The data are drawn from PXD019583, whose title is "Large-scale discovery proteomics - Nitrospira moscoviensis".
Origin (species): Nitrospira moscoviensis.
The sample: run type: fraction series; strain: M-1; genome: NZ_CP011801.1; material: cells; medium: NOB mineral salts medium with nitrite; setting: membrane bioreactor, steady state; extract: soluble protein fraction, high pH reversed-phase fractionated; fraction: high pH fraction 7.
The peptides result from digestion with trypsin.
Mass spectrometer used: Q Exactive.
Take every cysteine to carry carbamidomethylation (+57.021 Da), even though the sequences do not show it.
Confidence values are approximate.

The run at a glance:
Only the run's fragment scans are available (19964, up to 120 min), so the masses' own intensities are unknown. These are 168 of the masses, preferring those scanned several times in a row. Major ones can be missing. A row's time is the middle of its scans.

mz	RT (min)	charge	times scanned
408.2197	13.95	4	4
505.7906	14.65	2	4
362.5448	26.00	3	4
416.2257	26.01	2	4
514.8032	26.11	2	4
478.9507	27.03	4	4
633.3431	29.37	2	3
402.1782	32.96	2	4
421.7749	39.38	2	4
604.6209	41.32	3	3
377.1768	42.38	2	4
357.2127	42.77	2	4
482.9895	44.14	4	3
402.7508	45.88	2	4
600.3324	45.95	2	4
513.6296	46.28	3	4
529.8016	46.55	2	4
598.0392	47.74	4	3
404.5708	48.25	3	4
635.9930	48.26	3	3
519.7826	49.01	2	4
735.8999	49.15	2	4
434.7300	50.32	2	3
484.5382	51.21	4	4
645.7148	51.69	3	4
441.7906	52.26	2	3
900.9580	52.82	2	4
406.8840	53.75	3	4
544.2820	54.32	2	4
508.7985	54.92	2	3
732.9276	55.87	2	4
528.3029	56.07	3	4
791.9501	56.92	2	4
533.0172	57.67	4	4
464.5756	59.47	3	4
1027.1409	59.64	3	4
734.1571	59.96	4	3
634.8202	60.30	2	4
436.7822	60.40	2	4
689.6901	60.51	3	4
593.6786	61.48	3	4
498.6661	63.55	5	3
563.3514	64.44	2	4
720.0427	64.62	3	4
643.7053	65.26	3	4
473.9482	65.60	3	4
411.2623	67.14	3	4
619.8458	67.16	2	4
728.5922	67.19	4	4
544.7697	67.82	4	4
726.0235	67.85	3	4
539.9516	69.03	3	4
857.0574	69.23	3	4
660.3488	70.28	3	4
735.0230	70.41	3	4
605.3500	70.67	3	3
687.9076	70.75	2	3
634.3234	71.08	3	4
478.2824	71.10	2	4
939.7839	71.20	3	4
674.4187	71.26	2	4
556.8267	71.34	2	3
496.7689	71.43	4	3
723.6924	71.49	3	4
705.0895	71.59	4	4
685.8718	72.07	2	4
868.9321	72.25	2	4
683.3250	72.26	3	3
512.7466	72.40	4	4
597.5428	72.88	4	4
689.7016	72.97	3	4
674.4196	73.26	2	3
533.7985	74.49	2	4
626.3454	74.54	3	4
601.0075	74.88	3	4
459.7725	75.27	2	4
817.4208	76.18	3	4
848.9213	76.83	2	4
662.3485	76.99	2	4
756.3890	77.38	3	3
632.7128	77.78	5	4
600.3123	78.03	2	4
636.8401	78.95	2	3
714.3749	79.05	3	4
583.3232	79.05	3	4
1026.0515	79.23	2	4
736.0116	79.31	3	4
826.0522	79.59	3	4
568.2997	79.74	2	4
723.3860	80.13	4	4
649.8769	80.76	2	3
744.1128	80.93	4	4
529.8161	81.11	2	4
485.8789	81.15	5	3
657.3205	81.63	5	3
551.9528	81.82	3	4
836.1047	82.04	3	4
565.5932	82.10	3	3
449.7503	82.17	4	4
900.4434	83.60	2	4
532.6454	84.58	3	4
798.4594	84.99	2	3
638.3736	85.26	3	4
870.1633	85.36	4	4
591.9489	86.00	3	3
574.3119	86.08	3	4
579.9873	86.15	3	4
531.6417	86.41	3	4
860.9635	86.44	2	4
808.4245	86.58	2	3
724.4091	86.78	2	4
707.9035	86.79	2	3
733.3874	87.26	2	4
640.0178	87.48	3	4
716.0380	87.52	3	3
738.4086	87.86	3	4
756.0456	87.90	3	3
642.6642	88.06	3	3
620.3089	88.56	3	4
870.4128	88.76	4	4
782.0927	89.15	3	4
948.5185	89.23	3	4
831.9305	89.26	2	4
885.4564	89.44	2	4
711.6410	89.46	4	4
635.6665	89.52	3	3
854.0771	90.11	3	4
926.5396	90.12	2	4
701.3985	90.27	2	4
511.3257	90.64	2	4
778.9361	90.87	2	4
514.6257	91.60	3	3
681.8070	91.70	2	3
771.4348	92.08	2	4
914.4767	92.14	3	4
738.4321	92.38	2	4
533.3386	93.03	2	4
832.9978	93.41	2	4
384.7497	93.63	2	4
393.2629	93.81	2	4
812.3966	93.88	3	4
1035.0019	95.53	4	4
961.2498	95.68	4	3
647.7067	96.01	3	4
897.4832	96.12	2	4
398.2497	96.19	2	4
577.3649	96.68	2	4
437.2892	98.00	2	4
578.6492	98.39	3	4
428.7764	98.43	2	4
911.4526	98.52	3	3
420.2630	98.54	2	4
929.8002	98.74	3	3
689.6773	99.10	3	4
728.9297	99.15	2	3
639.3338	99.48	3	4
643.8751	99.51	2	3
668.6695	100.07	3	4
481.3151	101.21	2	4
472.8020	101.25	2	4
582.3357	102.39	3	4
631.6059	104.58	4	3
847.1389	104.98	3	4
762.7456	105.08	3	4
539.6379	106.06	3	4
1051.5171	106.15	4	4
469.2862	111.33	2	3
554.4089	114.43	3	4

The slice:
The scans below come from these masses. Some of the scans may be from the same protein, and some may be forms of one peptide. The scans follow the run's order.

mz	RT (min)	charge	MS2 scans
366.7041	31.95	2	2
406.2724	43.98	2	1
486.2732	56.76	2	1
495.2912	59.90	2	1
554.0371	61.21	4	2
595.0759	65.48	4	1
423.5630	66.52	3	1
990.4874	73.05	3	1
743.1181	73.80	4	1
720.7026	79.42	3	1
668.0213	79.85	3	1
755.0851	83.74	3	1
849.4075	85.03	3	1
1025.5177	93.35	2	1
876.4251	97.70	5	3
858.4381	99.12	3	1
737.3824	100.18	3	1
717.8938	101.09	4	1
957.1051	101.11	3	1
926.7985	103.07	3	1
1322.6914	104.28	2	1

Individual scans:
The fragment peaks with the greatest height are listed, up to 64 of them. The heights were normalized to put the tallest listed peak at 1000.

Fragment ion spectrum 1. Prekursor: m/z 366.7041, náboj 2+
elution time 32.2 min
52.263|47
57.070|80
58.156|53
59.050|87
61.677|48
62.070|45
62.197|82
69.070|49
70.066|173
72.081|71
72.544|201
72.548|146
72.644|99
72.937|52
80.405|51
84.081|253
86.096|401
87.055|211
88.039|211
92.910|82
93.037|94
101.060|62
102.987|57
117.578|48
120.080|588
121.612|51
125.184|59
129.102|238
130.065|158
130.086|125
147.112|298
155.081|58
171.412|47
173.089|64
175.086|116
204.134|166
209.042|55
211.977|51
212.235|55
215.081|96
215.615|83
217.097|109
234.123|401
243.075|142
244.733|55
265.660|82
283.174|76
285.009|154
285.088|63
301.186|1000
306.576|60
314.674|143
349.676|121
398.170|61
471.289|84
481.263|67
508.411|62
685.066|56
Assignment: NFGLPGK
Conf.: 0.95
Source protein: Putative Cytochrome c (NITMOv2_0731, A0A0K2G980)
Ion assignments: 70.066 = immonium P, 84.081 = immonium K-NH3, 86.096 = immonium L/I, 87.055 = a1, 120.080 = immonium F, 129.102 = y1-H2O, 130.086 = y1-NH3, 147.112 = y1, 155.081 = internal-PG, 204.134 = y2, 234.123 = a2, 283.174 = y3-H2O, 301.186 = y3, 471.289 = y5

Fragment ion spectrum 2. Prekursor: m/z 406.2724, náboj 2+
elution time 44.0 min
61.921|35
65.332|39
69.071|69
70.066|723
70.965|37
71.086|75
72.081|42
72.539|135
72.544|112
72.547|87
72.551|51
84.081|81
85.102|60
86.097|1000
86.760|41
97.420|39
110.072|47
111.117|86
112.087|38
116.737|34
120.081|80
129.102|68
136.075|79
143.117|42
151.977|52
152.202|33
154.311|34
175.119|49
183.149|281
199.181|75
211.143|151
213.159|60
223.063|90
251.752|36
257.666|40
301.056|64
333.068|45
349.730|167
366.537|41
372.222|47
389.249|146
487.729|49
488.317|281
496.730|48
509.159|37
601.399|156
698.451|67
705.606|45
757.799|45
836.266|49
Assignment: LPLVLTR
Conf.: 0.99
Source protein: Protein NO VEIN C-terminal domain-containing protein (NITMOv2_2043, A0A0K2GBY8)
Ion assignments: 70.066 = immonium P, 72.081 = immonium V, 86.097 = immonium L/I, 112.087 = immonium R-NH3, 175.119 = y1, 183.149 = a2, 211.143 = b2, 213.159 = internal-LV, 349.730 = y6^2, 372.222 = y3-NH3, 389.249 = y3, 488.317 = y4, 601.399 = y5, 698.451 = y6

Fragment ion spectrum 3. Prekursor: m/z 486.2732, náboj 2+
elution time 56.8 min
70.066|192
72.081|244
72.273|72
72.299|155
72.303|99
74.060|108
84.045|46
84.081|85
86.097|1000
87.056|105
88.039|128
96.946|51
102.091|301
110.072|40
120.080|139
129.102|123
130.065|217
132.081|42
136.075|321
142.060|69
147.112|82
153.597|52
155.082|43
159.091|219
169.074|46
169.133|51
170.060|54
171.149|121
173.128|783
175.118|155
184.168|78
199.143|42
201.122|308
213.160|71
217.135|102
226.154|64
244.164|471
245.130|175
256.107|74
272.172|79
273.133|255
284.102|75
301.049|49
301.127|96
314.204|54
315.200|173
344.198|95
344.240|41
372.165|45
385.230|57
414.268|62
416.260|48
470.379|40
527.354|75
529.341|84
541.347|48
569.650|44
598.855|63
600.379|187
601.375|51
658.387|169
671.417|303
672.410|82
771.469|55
Assignment: NWAALIQR
Conf.: 0.99
Source protein: Phosphoenolpyruvate synthase (ppsA, A0A0K2G7D9)
Ion assignments: 84.045 = immonium Q-NH3, 86.097 = immonium L/I, 87.056 = a1, 159.091 = immonium W, 175.118 = y1, 273.133 = a2, 284.102 = b2-NH3, 301.127 = b2, 372.165 = b3, 416.260 = y3, 529.341 = y4, 600.379 = y5, 671.417 = y6
Likely co-fragmented peptide: SLIMIVAPK, 2+, precursor 486.30. Ions: 147.112 = y1, 201.122 = b2, 244.164 = y2, 314.204 = b3, 315.200 = y3, 414.268 = y4, 527.354 = y5

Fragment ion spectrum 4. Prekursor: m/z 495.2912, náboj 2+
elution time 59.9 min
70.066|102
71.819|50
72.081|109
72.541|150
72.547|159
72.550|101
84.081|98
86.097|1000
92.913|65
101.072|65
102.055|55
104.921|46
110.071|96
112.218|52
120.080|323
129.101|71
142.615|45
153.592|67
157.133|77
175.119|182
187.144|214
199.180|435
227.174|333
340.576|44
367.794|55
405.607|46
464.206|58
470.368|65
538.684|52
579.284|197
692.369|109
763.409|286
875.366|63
Assignment: LLAIGAFER
Conf.: 0.99
Source protein: tRNA pseudouridine synthase B (truB, A0A0K2GIZ8)
Ion assignments: 86.097 = immonium L/I, 102.055 = immonium E, 120.080 = immonium F, 175.119 = y1, 199.180 = a2, 227.174 = b2, 579.284 = y5, 692.369 = y6, 763.409 = y7

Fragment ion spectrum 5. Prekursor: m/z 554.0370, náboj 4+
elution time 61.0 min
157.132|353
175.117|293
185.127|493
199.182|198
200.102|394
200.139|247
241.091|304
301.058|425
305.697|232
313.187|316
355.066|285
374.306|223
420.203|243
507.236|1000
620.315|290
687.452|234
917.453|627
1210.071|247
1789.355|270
Assignment: LAQVGLGGMGHKFPAELSGGMR
Conf.: 0.90
Source protein: Toluene transporter subunit: ATP-binding component of ABC superfamily (yrbF, A0A0K2G874)
Ion assignments: 157.132 = a2, 175.117 = y1, 185.127 = b2, 200.102 = internal-AQ, 313.187 = b3, 420.203 = y4, 507.236 = y5, 620.315 = y6, 917.453 = y9

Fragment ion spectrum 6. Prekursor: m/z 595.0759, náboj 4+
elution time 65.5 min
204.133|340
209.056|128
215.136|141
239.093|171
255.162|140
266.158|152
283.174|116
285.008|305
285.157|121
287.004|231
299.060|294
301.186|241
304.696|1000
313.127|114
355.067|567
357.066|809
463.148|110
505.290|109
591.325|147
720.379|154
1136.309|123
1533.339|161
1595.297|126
Assignment: HKTLGVEGVQFHPESILTTVGK
Conf.: 0.60
Other candidates: another sequence or form, 0.40
Source protein: Aminodeoxychorismate synthase, subunit II (pabA, A0A0K2GDM0), if the peptide is right
Ion assignments: 204.133 = y2, 266.158 = b2, 301.186 = y6-NH3^2, 505.290 = y5, 591.325 = y11^2, 720.379 = y13-NH3^2

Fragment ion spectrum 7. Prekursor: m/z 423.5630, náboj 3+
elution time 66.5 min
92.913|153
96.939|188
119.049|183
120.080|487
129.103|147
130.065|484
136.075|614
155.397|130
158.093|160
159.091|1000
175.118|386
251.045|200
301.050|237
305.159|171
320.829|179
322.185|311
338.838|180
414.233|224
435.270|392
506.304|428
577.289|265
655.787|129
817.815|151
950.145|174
Assignment: KGEVYWALFR
Conf.: 0.99
Source protein: Putative Peptidase M22 (NITMOv2_1467, A0A0K2GAI9)
Ion assignments: 120.080 = immonium F, 136.075 = immonium Y, 158.093 = y1-NH3, 159.091 = immonium W, 175.118 = y1, 305.159 = y2-NH3, 322.185 = y2, 414.233 = b4, 435.270 = y3, 506.304 = y4, 577.289 = b5

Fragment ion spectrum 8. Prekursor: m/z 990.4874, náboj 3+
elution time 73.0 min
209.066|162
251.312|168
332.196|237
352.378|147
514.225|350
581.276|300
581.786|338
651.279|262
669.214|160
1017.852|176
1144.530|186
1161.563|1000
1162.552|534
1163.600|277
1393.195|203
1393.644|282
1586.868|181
Assignment: none found

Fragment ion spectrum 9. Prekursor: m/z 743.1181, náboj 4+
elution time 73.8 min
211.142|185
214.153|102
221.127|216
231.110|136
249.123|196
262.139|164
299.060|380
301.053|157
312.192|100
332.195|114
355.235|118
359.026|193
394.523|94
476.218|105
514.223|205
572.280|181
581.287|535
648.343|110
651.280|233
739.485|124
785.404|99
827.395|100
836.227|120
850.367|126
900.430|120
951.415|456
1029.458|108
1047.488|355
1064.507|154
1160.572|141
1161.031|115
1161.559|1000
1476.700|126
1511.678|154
Assignment: none found

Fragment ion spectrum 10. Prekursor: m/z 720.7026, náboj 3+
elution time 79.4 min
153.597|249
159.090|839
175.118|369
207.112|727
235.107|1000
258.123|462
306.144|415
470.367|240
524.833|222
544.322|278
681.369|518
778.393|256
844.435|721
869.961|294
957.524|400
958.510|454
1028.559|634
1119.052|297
Assignment: AYAWLGQNDLALYHANLAR
Conf.: 0.99
Source protein: Uncharacterized protein (NITMOv2_1002, A0A0K2G9A6)
Ion assignments: 159.090 = immonium W, 175.118 = y1, 207.112 = a2, 235.107 = b2, 258.123 = internal-AW, 306.144 = b3, 544.322 = y5, 778.393 = y14^2, 844.435 = y7, 957.524 = y8, 1028.559 = y9

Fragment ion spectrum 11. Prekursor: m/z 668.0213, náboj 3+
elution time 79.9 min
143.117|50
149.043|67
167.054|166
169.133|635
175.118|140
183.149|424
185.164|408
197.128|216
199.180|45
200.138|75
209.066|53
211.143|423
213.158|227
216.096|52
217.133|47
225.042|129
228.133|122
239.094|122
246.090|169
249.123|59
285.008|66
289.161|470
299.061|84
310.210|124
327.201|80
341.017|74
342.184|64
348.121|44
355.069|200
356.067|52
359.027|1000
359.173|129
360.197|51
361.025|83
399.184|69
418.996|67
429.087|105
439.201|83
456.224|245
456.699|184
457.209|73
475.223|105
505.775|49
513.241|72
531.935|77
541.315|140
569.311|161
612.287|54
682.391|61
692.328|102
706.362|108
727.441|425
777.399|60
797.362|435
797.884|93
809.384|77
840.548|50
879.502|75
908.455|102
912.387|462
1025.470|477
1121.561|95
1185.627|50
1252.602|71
Assignment: VLPVPLMNIIN(deam)GGAHADNR
Conf.: 0.99
Source protein: Enolase (eno, A0A0K2GFS9)
Ion assignments: 175.118 = y1, 185.164 = a2, 213.158 = b2, 289.161 = y2, 310.210 = b3, 342.184 = internal-PLM, 359.173 = internal-LMN, 399.184 = y8^2, 456.224 = internal-PLMN, 456.699 = y9^2, 457.209 = y4-H2O, 475.223 = y4, 513.241 = y10^2, 569.311 = internal-PLMNI, 612.287 = y5, 682.391 = internal-PLMNII, 692.328 = y13^2, 797.362 = y8, 912.387 = y9, 1025.470 = y10, 1252.602 = y12

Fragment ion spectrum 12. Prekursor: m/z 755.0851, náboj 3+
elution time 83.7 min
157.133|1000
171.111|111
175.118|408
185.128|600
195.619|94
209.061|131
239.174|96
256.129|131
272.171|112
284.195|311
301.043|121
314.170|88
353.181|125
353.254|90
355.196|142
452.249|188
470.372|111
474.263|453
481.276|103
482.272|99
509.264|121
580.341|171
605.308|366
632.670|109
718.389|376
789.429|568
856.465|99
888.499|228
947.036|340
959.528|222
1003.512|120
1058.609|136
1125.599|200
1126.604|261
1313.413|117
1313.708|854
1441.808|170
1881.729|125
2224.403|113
Assignment: AIEGPPSAVKPSAVAVALMGIER
Conf.: 0.99
Source protein: Putative Peptidase M22 (NITMOv2_1467, A0A0K2GAI9)
Ion assignments: 157.133 = a2, 171.111 = internal-AV, 175.118 = y1, 185.128 = b2, 256.129 = internal-PSA, 284.195 = internal-VAL, 314.170 = b3, 353.181 = b4-H2O, 355.196 = internal-PSAV, 452.249 = internal-PPSAV, 474.263 = y4, 580.341 = internal-PPSAVK, 605.308 = y5, 718.389 = y6, 789.429 = y7, 888.499 = y8, 947.036 = y19^2, 959.528 = y9, 1058.609 = y10, 1313.708 = y13, 1441.808 = y14

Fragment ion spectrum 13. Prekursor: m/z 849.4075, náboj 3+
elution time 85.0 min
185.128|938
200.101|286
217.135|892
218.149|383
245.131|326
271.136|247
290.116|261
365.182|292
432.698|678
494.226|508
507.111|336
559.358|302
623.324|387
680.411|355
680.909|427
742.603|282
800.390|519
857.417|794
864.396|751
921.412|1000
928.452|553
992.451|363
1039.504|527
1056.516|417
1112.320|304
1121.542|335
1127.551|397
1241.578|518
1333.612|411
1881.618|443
Assignment: VFKIDDYSAMAIAGAAGPCIEM(ox)AK at M+1
Conf.: 0.90
Source protein: Proteasome subunit beta (prcB, A0A0K2GG69)
Ion assignments: 200.101 = internal-AGA, 218.149 = y2, 271.136 = internal-AGAA, 290.116 = internal-SAM, 365.182 = y3, 432.698 = y7^2, 494.226 = y4, 800.390 = y7-CH4SO, 857.417 = y8-CH4SO, 864.396 = y7, 921.412 = y8, 928.452 = y9-CH4SO, 992.451 = y9, 1039.504 = b9, 1127.551 = y12-CH4SO, 1241.578 = b11

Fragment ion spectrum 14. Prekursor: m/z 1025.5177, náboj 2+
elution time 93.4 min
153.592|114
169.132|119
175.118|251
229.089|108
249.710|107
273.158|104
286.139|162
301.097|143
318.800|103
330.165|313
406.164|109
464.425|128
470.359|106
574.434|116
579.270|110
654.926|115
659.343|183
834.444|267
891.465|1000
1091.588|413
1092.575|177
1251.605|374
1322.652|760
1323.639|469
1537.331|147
Assignment: LTDLDGLACSIGPGSFTGIR
Conf.: 0.90
Source protein: Putative Peptidase M22 (NITMOv2_1467, A0A0K2GAI9)
Ion assignments: 175.118 = y1, 286.139 = internal-LDG, 330.165 = b3, 834.444 = y8, 891.465 = y9, 1091.588 = y11, 1251.605 = y12, 1322.652 = y13

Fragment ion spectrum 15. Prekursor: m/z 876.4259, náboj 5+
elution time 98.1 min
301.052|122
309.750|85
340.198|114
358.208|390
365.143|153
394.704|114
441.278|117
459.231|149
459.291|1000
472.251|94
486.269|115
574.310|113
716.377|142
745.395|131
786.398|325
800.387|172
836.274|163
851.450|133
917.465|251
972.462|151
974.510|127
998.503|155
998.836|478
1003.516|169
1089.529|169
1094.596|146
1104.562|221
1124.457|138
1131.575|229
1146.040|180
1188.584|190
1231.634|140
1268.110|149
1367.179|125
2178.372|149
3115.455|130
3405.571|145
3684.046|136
Assignment: none found

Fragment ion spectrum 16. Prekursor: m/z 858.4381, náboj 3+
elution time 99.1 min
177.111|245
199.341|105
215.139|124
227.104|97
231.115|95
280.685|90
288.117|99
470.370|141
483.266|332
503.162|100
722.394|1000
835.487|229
Assignment: TADPEITEFISVGGTM(ox)ALPAAPPNR at M+2
Conf.: 0.60
Other candidates: another sequence or form, 0.40
Source protein: Toluene transporter subunit: ATP-binding component of ABC superfamily (yrbF, A0A0K2G874), if the peptide is right
Ion assignments: 215.139 = internal-IT, 227.104 = internal-PE, 288.117 = b3, 483.266 = y4, 722.394 = y7, 835.487 = y8

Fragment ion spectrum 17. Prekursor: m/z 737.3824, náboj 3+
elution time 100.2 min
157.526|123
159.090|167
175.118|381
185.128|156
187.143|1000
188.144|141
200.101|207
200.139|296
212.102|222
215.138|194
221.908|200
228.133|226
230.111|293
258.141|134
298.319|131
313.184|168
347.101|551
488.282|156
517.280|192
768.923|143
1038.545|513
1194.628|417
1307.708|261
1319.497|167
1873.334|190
Assignment: TLCADIGTALGVGGHLWALER
Conf.: 0.90
Source protein: tRNA pseudouridine synthase B (truB, A0A0K2GIZ8)
Ion assignments: 159.090 = immonium W, 175.118 = y1, 185.128 = internal-AL, 187.143 = a2, 212.102 = internal-GTA-H2O, 215.138 = b2, 230.111 = internal-GTA, 347.101 = internal-CAD, 488.282 = y4, 768.923 = y15^2, 1038.545 = y9, 1194.628 = y11, 1307.708 = y12

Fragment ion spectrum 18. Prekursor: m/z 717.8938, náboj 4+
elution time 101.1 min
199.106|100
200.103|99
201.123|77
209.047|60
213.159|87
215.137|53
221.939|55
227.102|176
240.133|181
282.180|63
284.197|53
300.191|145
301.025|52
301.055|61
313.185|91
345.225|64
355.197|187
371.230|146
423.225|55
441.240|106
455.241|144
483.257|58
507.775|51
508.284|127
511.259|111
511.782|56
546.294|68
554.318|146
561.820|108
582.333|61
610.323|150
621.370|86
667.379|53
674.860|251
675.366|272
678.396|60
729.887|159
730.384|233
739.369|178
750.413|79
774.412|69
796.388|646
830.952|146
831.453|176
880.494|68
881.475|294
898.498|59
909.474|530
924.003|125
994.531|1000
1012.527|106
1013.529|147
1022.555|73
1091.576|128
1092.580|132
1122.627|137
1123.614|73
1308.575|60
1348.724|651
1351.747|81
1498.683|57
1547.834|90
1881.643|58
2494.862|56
Assignment: GREPAVEGLLSVLAQPEKPFELYGLR
Conf.: 0.99
Source protein: Uncharacterized protein (NITMOv2_1002, A0A0K2G9A6)
Ion assignments: 199.106 = internal-EP-CO, 200.103 = internal-AQ, 201.123 = internal-LS, 213.159 = internal-VL, 227.102 = internal-EP, 282.180 = internal-LSV-H2O, 284.197 = internal-GLL, 300.191 = internal-LSV, 313.185 = internal-LAQ, 345.225 = y3, 355.197 = internal-PEK, 371.230 = internal-GLLS, 455.241 = b9^2, 483.257 = internal-QPEK, 508.284 = y4, 511.259 = b5, 511.782 = b10^2, 546.294 = b11-H2O^2, 561.820 = y9^2, 582.333 = a6, 610.323 = b6, 621.370 = y5, 674.860 = y11^2, 675.366 = y11^2 isotope, 729.887 = y12-H2O^2, 730.384 = y12-NH3^2, 739.369 = b7, 750.413 = y6, 774.412 = y13^2, 796.388 = b8, 830.952 = y14^2, 831.453 = y14^2 isotope, 880.494 = y15^2, 881.475 = a9, 909.474 = b9, 924.003 = y16^2, 994.531 = y8, 1022.555 = b10, 1091.576 = b11-H2O, 1092.580 = b11-H2O isotope, 1122.627 = y9, 1348.724 = y11, 1547.834 = y13

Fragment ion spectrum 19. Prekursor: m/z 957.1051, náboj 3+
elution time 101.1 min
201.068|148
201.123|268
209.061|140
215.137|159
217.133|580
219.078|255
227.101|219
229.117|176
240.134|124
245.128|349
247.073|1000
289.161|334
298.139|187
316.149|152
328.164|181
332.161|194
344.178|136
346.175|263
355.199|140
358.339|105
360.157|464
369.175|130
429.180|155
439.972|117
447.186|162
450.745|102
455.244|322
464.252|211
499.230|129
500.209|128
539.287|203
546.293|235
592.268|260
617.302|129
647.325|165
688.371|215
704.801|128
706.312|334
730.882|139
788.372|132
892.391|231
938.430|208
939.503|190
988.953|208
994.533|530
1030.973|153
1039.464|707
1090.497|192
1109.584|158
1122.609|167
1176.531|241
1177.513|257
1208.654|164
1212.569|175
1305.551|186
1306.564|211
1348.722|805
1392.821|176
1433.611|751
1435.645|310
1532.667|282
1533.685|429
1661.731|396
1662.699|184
Assignment: MDLSPFTTTTLEVGAEHFWNSSENR
Conf.: 0.99
Source protein: Uncharacterized protein (NITMOv2_1002, A0A0K2G9A6)
Ion assignments: 201.123 = internal-LS, 215.137 = internal-TL, 217.133 = internal-PF-CO, 219.078 = a2, 229.117 = internal-DL, 245.128 = internal-PF, 247.073 = b2, 289.161 = y2, 298.139 = internal-DLS-H2O, 316.149 = internal-DLS, 328.164 = internal-PFT-H2O, 332.161 = a3, 344.178 = internal-TLE, 346.175 = internal-PFT, 360.157 = b3, 429.180 = b4-H2O, 447.186 = b4, 592.268 = y5, 706.312 = y6, 892.391 = y7, 938.430 = y16^2, 988.953 = y17^2, 1030.973 = y18-NH3^2, 1039.464 = y8, 1176.531 = y9, 1305.551 = y10, 1306.564 = y10 isotope, 1433.611 = y12, 1532.667 = y13, 1661.731 = y14

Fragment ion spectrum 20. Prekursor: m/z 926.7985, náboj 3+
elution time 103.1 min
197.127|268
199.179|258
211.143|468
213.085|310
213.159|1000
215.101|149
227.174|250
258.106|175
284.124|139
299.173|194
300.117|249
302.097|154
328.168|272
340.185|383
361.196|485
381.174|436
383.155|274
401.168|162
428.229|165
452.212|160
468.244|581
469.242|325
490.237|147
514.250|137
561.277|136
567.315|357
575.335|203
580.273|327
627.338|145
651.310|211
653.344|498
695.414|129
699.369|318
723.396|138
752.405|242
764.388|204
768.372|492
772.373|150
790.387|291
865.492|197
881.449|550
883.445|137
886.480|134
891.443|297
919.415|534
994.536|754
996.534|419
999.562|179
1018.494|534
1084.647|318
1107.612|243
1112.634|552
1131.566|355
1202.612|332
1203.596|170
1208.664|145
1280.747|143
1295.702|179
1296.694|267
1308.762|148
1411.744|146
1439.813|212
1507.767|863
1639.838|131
Assignment: AVWAGPGIIMPPADAQALVEQTAEWR at M+1
Conf.: 0.80
Other candidates: AVWAGPGIIMPPADAQ(deam)ALVEQTAEWR, 0.10
A deamidated peptide is hard to tell from a heavier isotope of the unmodified one.
Source protein: Uncharacterized protein (NITMOv2_3826, A0A0K2GGX9)
Ion assignments for the first candidate: 258.106 = internal-ADA, 284.124 = internal-PAD, 361.196 = y2, 381.174 = internal-PPAD, 428.229 = b4, 452.212 = internal-PPADA, 490.237 = y3, 561.277 = y4, 580.273 = internal-PPADAQ, 752.405 = b8, 772.373 = y6-H2O, 790.387 = y6, 865.492 = b9, 891.443 = y16^2, 919.415 = y7, 996.534 = b10, 1018.494 = y8, 1131.566 = y9, 1202.612 = y10

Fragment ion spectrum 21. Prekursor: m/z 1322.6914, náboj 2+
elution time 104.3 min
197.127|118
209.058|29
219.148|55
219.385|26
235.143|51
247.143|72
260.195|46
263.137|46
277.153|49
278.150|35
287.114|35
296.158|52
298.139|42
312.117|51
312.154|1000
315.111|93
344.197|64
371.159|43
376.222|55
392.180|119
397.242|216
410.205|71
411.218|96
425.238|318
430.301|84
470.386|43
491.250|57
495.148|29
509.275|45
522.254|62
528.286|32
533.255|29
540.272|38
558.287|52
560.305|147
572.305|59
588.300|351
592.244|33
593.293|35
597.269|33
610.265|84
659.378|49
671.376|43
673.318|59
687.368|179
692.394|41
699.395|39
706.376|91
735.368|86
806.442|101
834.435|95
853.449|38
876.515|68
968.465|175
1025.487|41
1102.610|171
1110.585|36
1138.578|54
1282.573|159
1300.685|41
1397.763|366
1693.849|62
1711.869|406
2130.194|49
Assignment: FVPVDIYVPGCPPTPEALFDGILK
Conf.: 0.99
Source protein: NADH-quinone oxidoreductase subunit B (nuoB, A0A0K2G6K9)
Ion assignments: 219.148 = a2, 247.143 = b2, 260.195 = y2, 278.150 = internal-PPT-H2O, 296.158 = internal-PPT, 298.139 = internal-PEA, 312.154 = internal-PVD, 315.111 = internal-PGC, 344.197 = b3, 376.222 = internal-IYV, 392.180 = internal-DIY, 425.238 = internal-PVDI, 430.301 = y4, 491.250 = internal-VDIY, 522.254 = internal-PPTPE, 540.272 = b5-H2O, 558.287 = b5, 588.300 = internal-PVDIY, 593.293 = internal-PPTPEA, 610.265 = internal-PGCPPT, 671.376 = b6, 673.318 = internal-PEALFD, 687.368 = internal-PVDIYV, 692.394 = y6, 806.442 = a7, 834.435 = b7, 876.515 = y8, 1102.610 = y10, 1397.763 = y13, 1693.849 = y16-H2O, 1711.869 = y16

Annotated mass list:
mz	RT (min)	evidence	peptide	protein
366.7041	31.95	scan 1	NFGLPGK	Putative Cytochrome c (A0A0K2G980)
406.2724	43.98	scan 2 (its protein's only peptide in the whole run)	LPLVLTR	Protein NO VEIN C-terminal domain-containing protein (A0A0K2GBY8) (rests on one peptide)
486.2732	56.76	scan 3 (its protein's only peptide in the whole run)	NWAALIQR	ppsA (rests on one peptide)
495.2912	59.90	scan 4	LLAIGAFER	truB
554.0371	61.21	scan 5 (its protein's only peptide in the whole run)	LAQVGLGGMGHKFPAELSGGMR	yrbF (rests on one peptide)
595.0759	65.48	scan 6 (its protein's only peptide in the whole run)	HKTLGVEGVQFHPESILTTVGK (uncertain)	pabA, if the peptide is right (rests on one peptide)
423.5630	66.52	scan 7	KGEVYWALFR	Putative Peptidase M22 (A0A0K2GAI9)
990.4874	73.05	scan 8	no label	-
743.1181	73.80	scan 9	no label	-
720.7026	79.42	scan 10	AYAWLGQNDLALYHANLAR	Uncharacterized protein (A0A0K2G9A6)
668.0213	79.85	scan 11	VLPVPLMNIIN(deam)GGAHADNR	eno
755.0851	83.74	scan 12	AIEGPPSAVKPSAVAVALMGIER	Putative Peptidase M22 (A0A0K2GAI9)
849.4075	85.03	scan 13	VFKIDDYSAMAIAGAAGPCIEM(ox)AK at M+1	prcB
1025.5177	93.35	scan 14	LTDLDGLACSIGPGSFTGIR	Putative Peptidase M22 (A0A0K2GAI9)
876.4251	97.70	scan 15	no label	-
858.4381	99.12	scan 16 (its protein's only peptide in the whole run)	TADPEITEFISVGGTM(ox)ALPAAPPNR at M+2 (uncertain)	yrbF, if the peptide is right (rests on one peptide)
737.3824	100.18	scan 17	TLCADIGTALGVGGHLWALER	truB
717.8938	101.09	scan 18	GREPAVEGLLSVLAQPEKPFELYGLR	Uncharacterized protein (A0A0K2G9A6)
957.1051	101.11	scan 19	MDLSPFTTTTLEVGAEHFWNSSENR	Uncharacterized protein (A0A0K2G9A6)
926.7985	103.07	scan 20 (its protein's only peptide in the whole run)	AVWAGPGIIMPPADAQALVEQTAEWR at M+1 (uncertain)	Uncharacterized protein (A0A0K2GGX9) (rests on one peptide)
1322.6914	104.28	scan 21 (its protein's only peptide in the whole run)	FVPVDIYVPGCPPTPEALFDGILK	nuoB (rests on one peptide)

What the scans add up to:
- Scans 4 and 17: 2 peptides of tRNA pseudouridine synthase B (truB, A0A0K2GIZ8). These scans cover residues 193-213 and 298-306 of its 325 residues.
- Scans 7, 12 and 14: 3 peptides of Putative Peptidase M22 (NITMOv2_1467, A0A0K2GAI9). These scans cover residues 56-75, 120-129 and 181-203 of its 261 residues.
- Scans 10, 18 and 19: 3 peptides of Uncharacterized protein (NITMOv2_1002, A0A0K2G9A6). These scans cover residues 176-194, 214-239 and 246-270 of its 526 residues.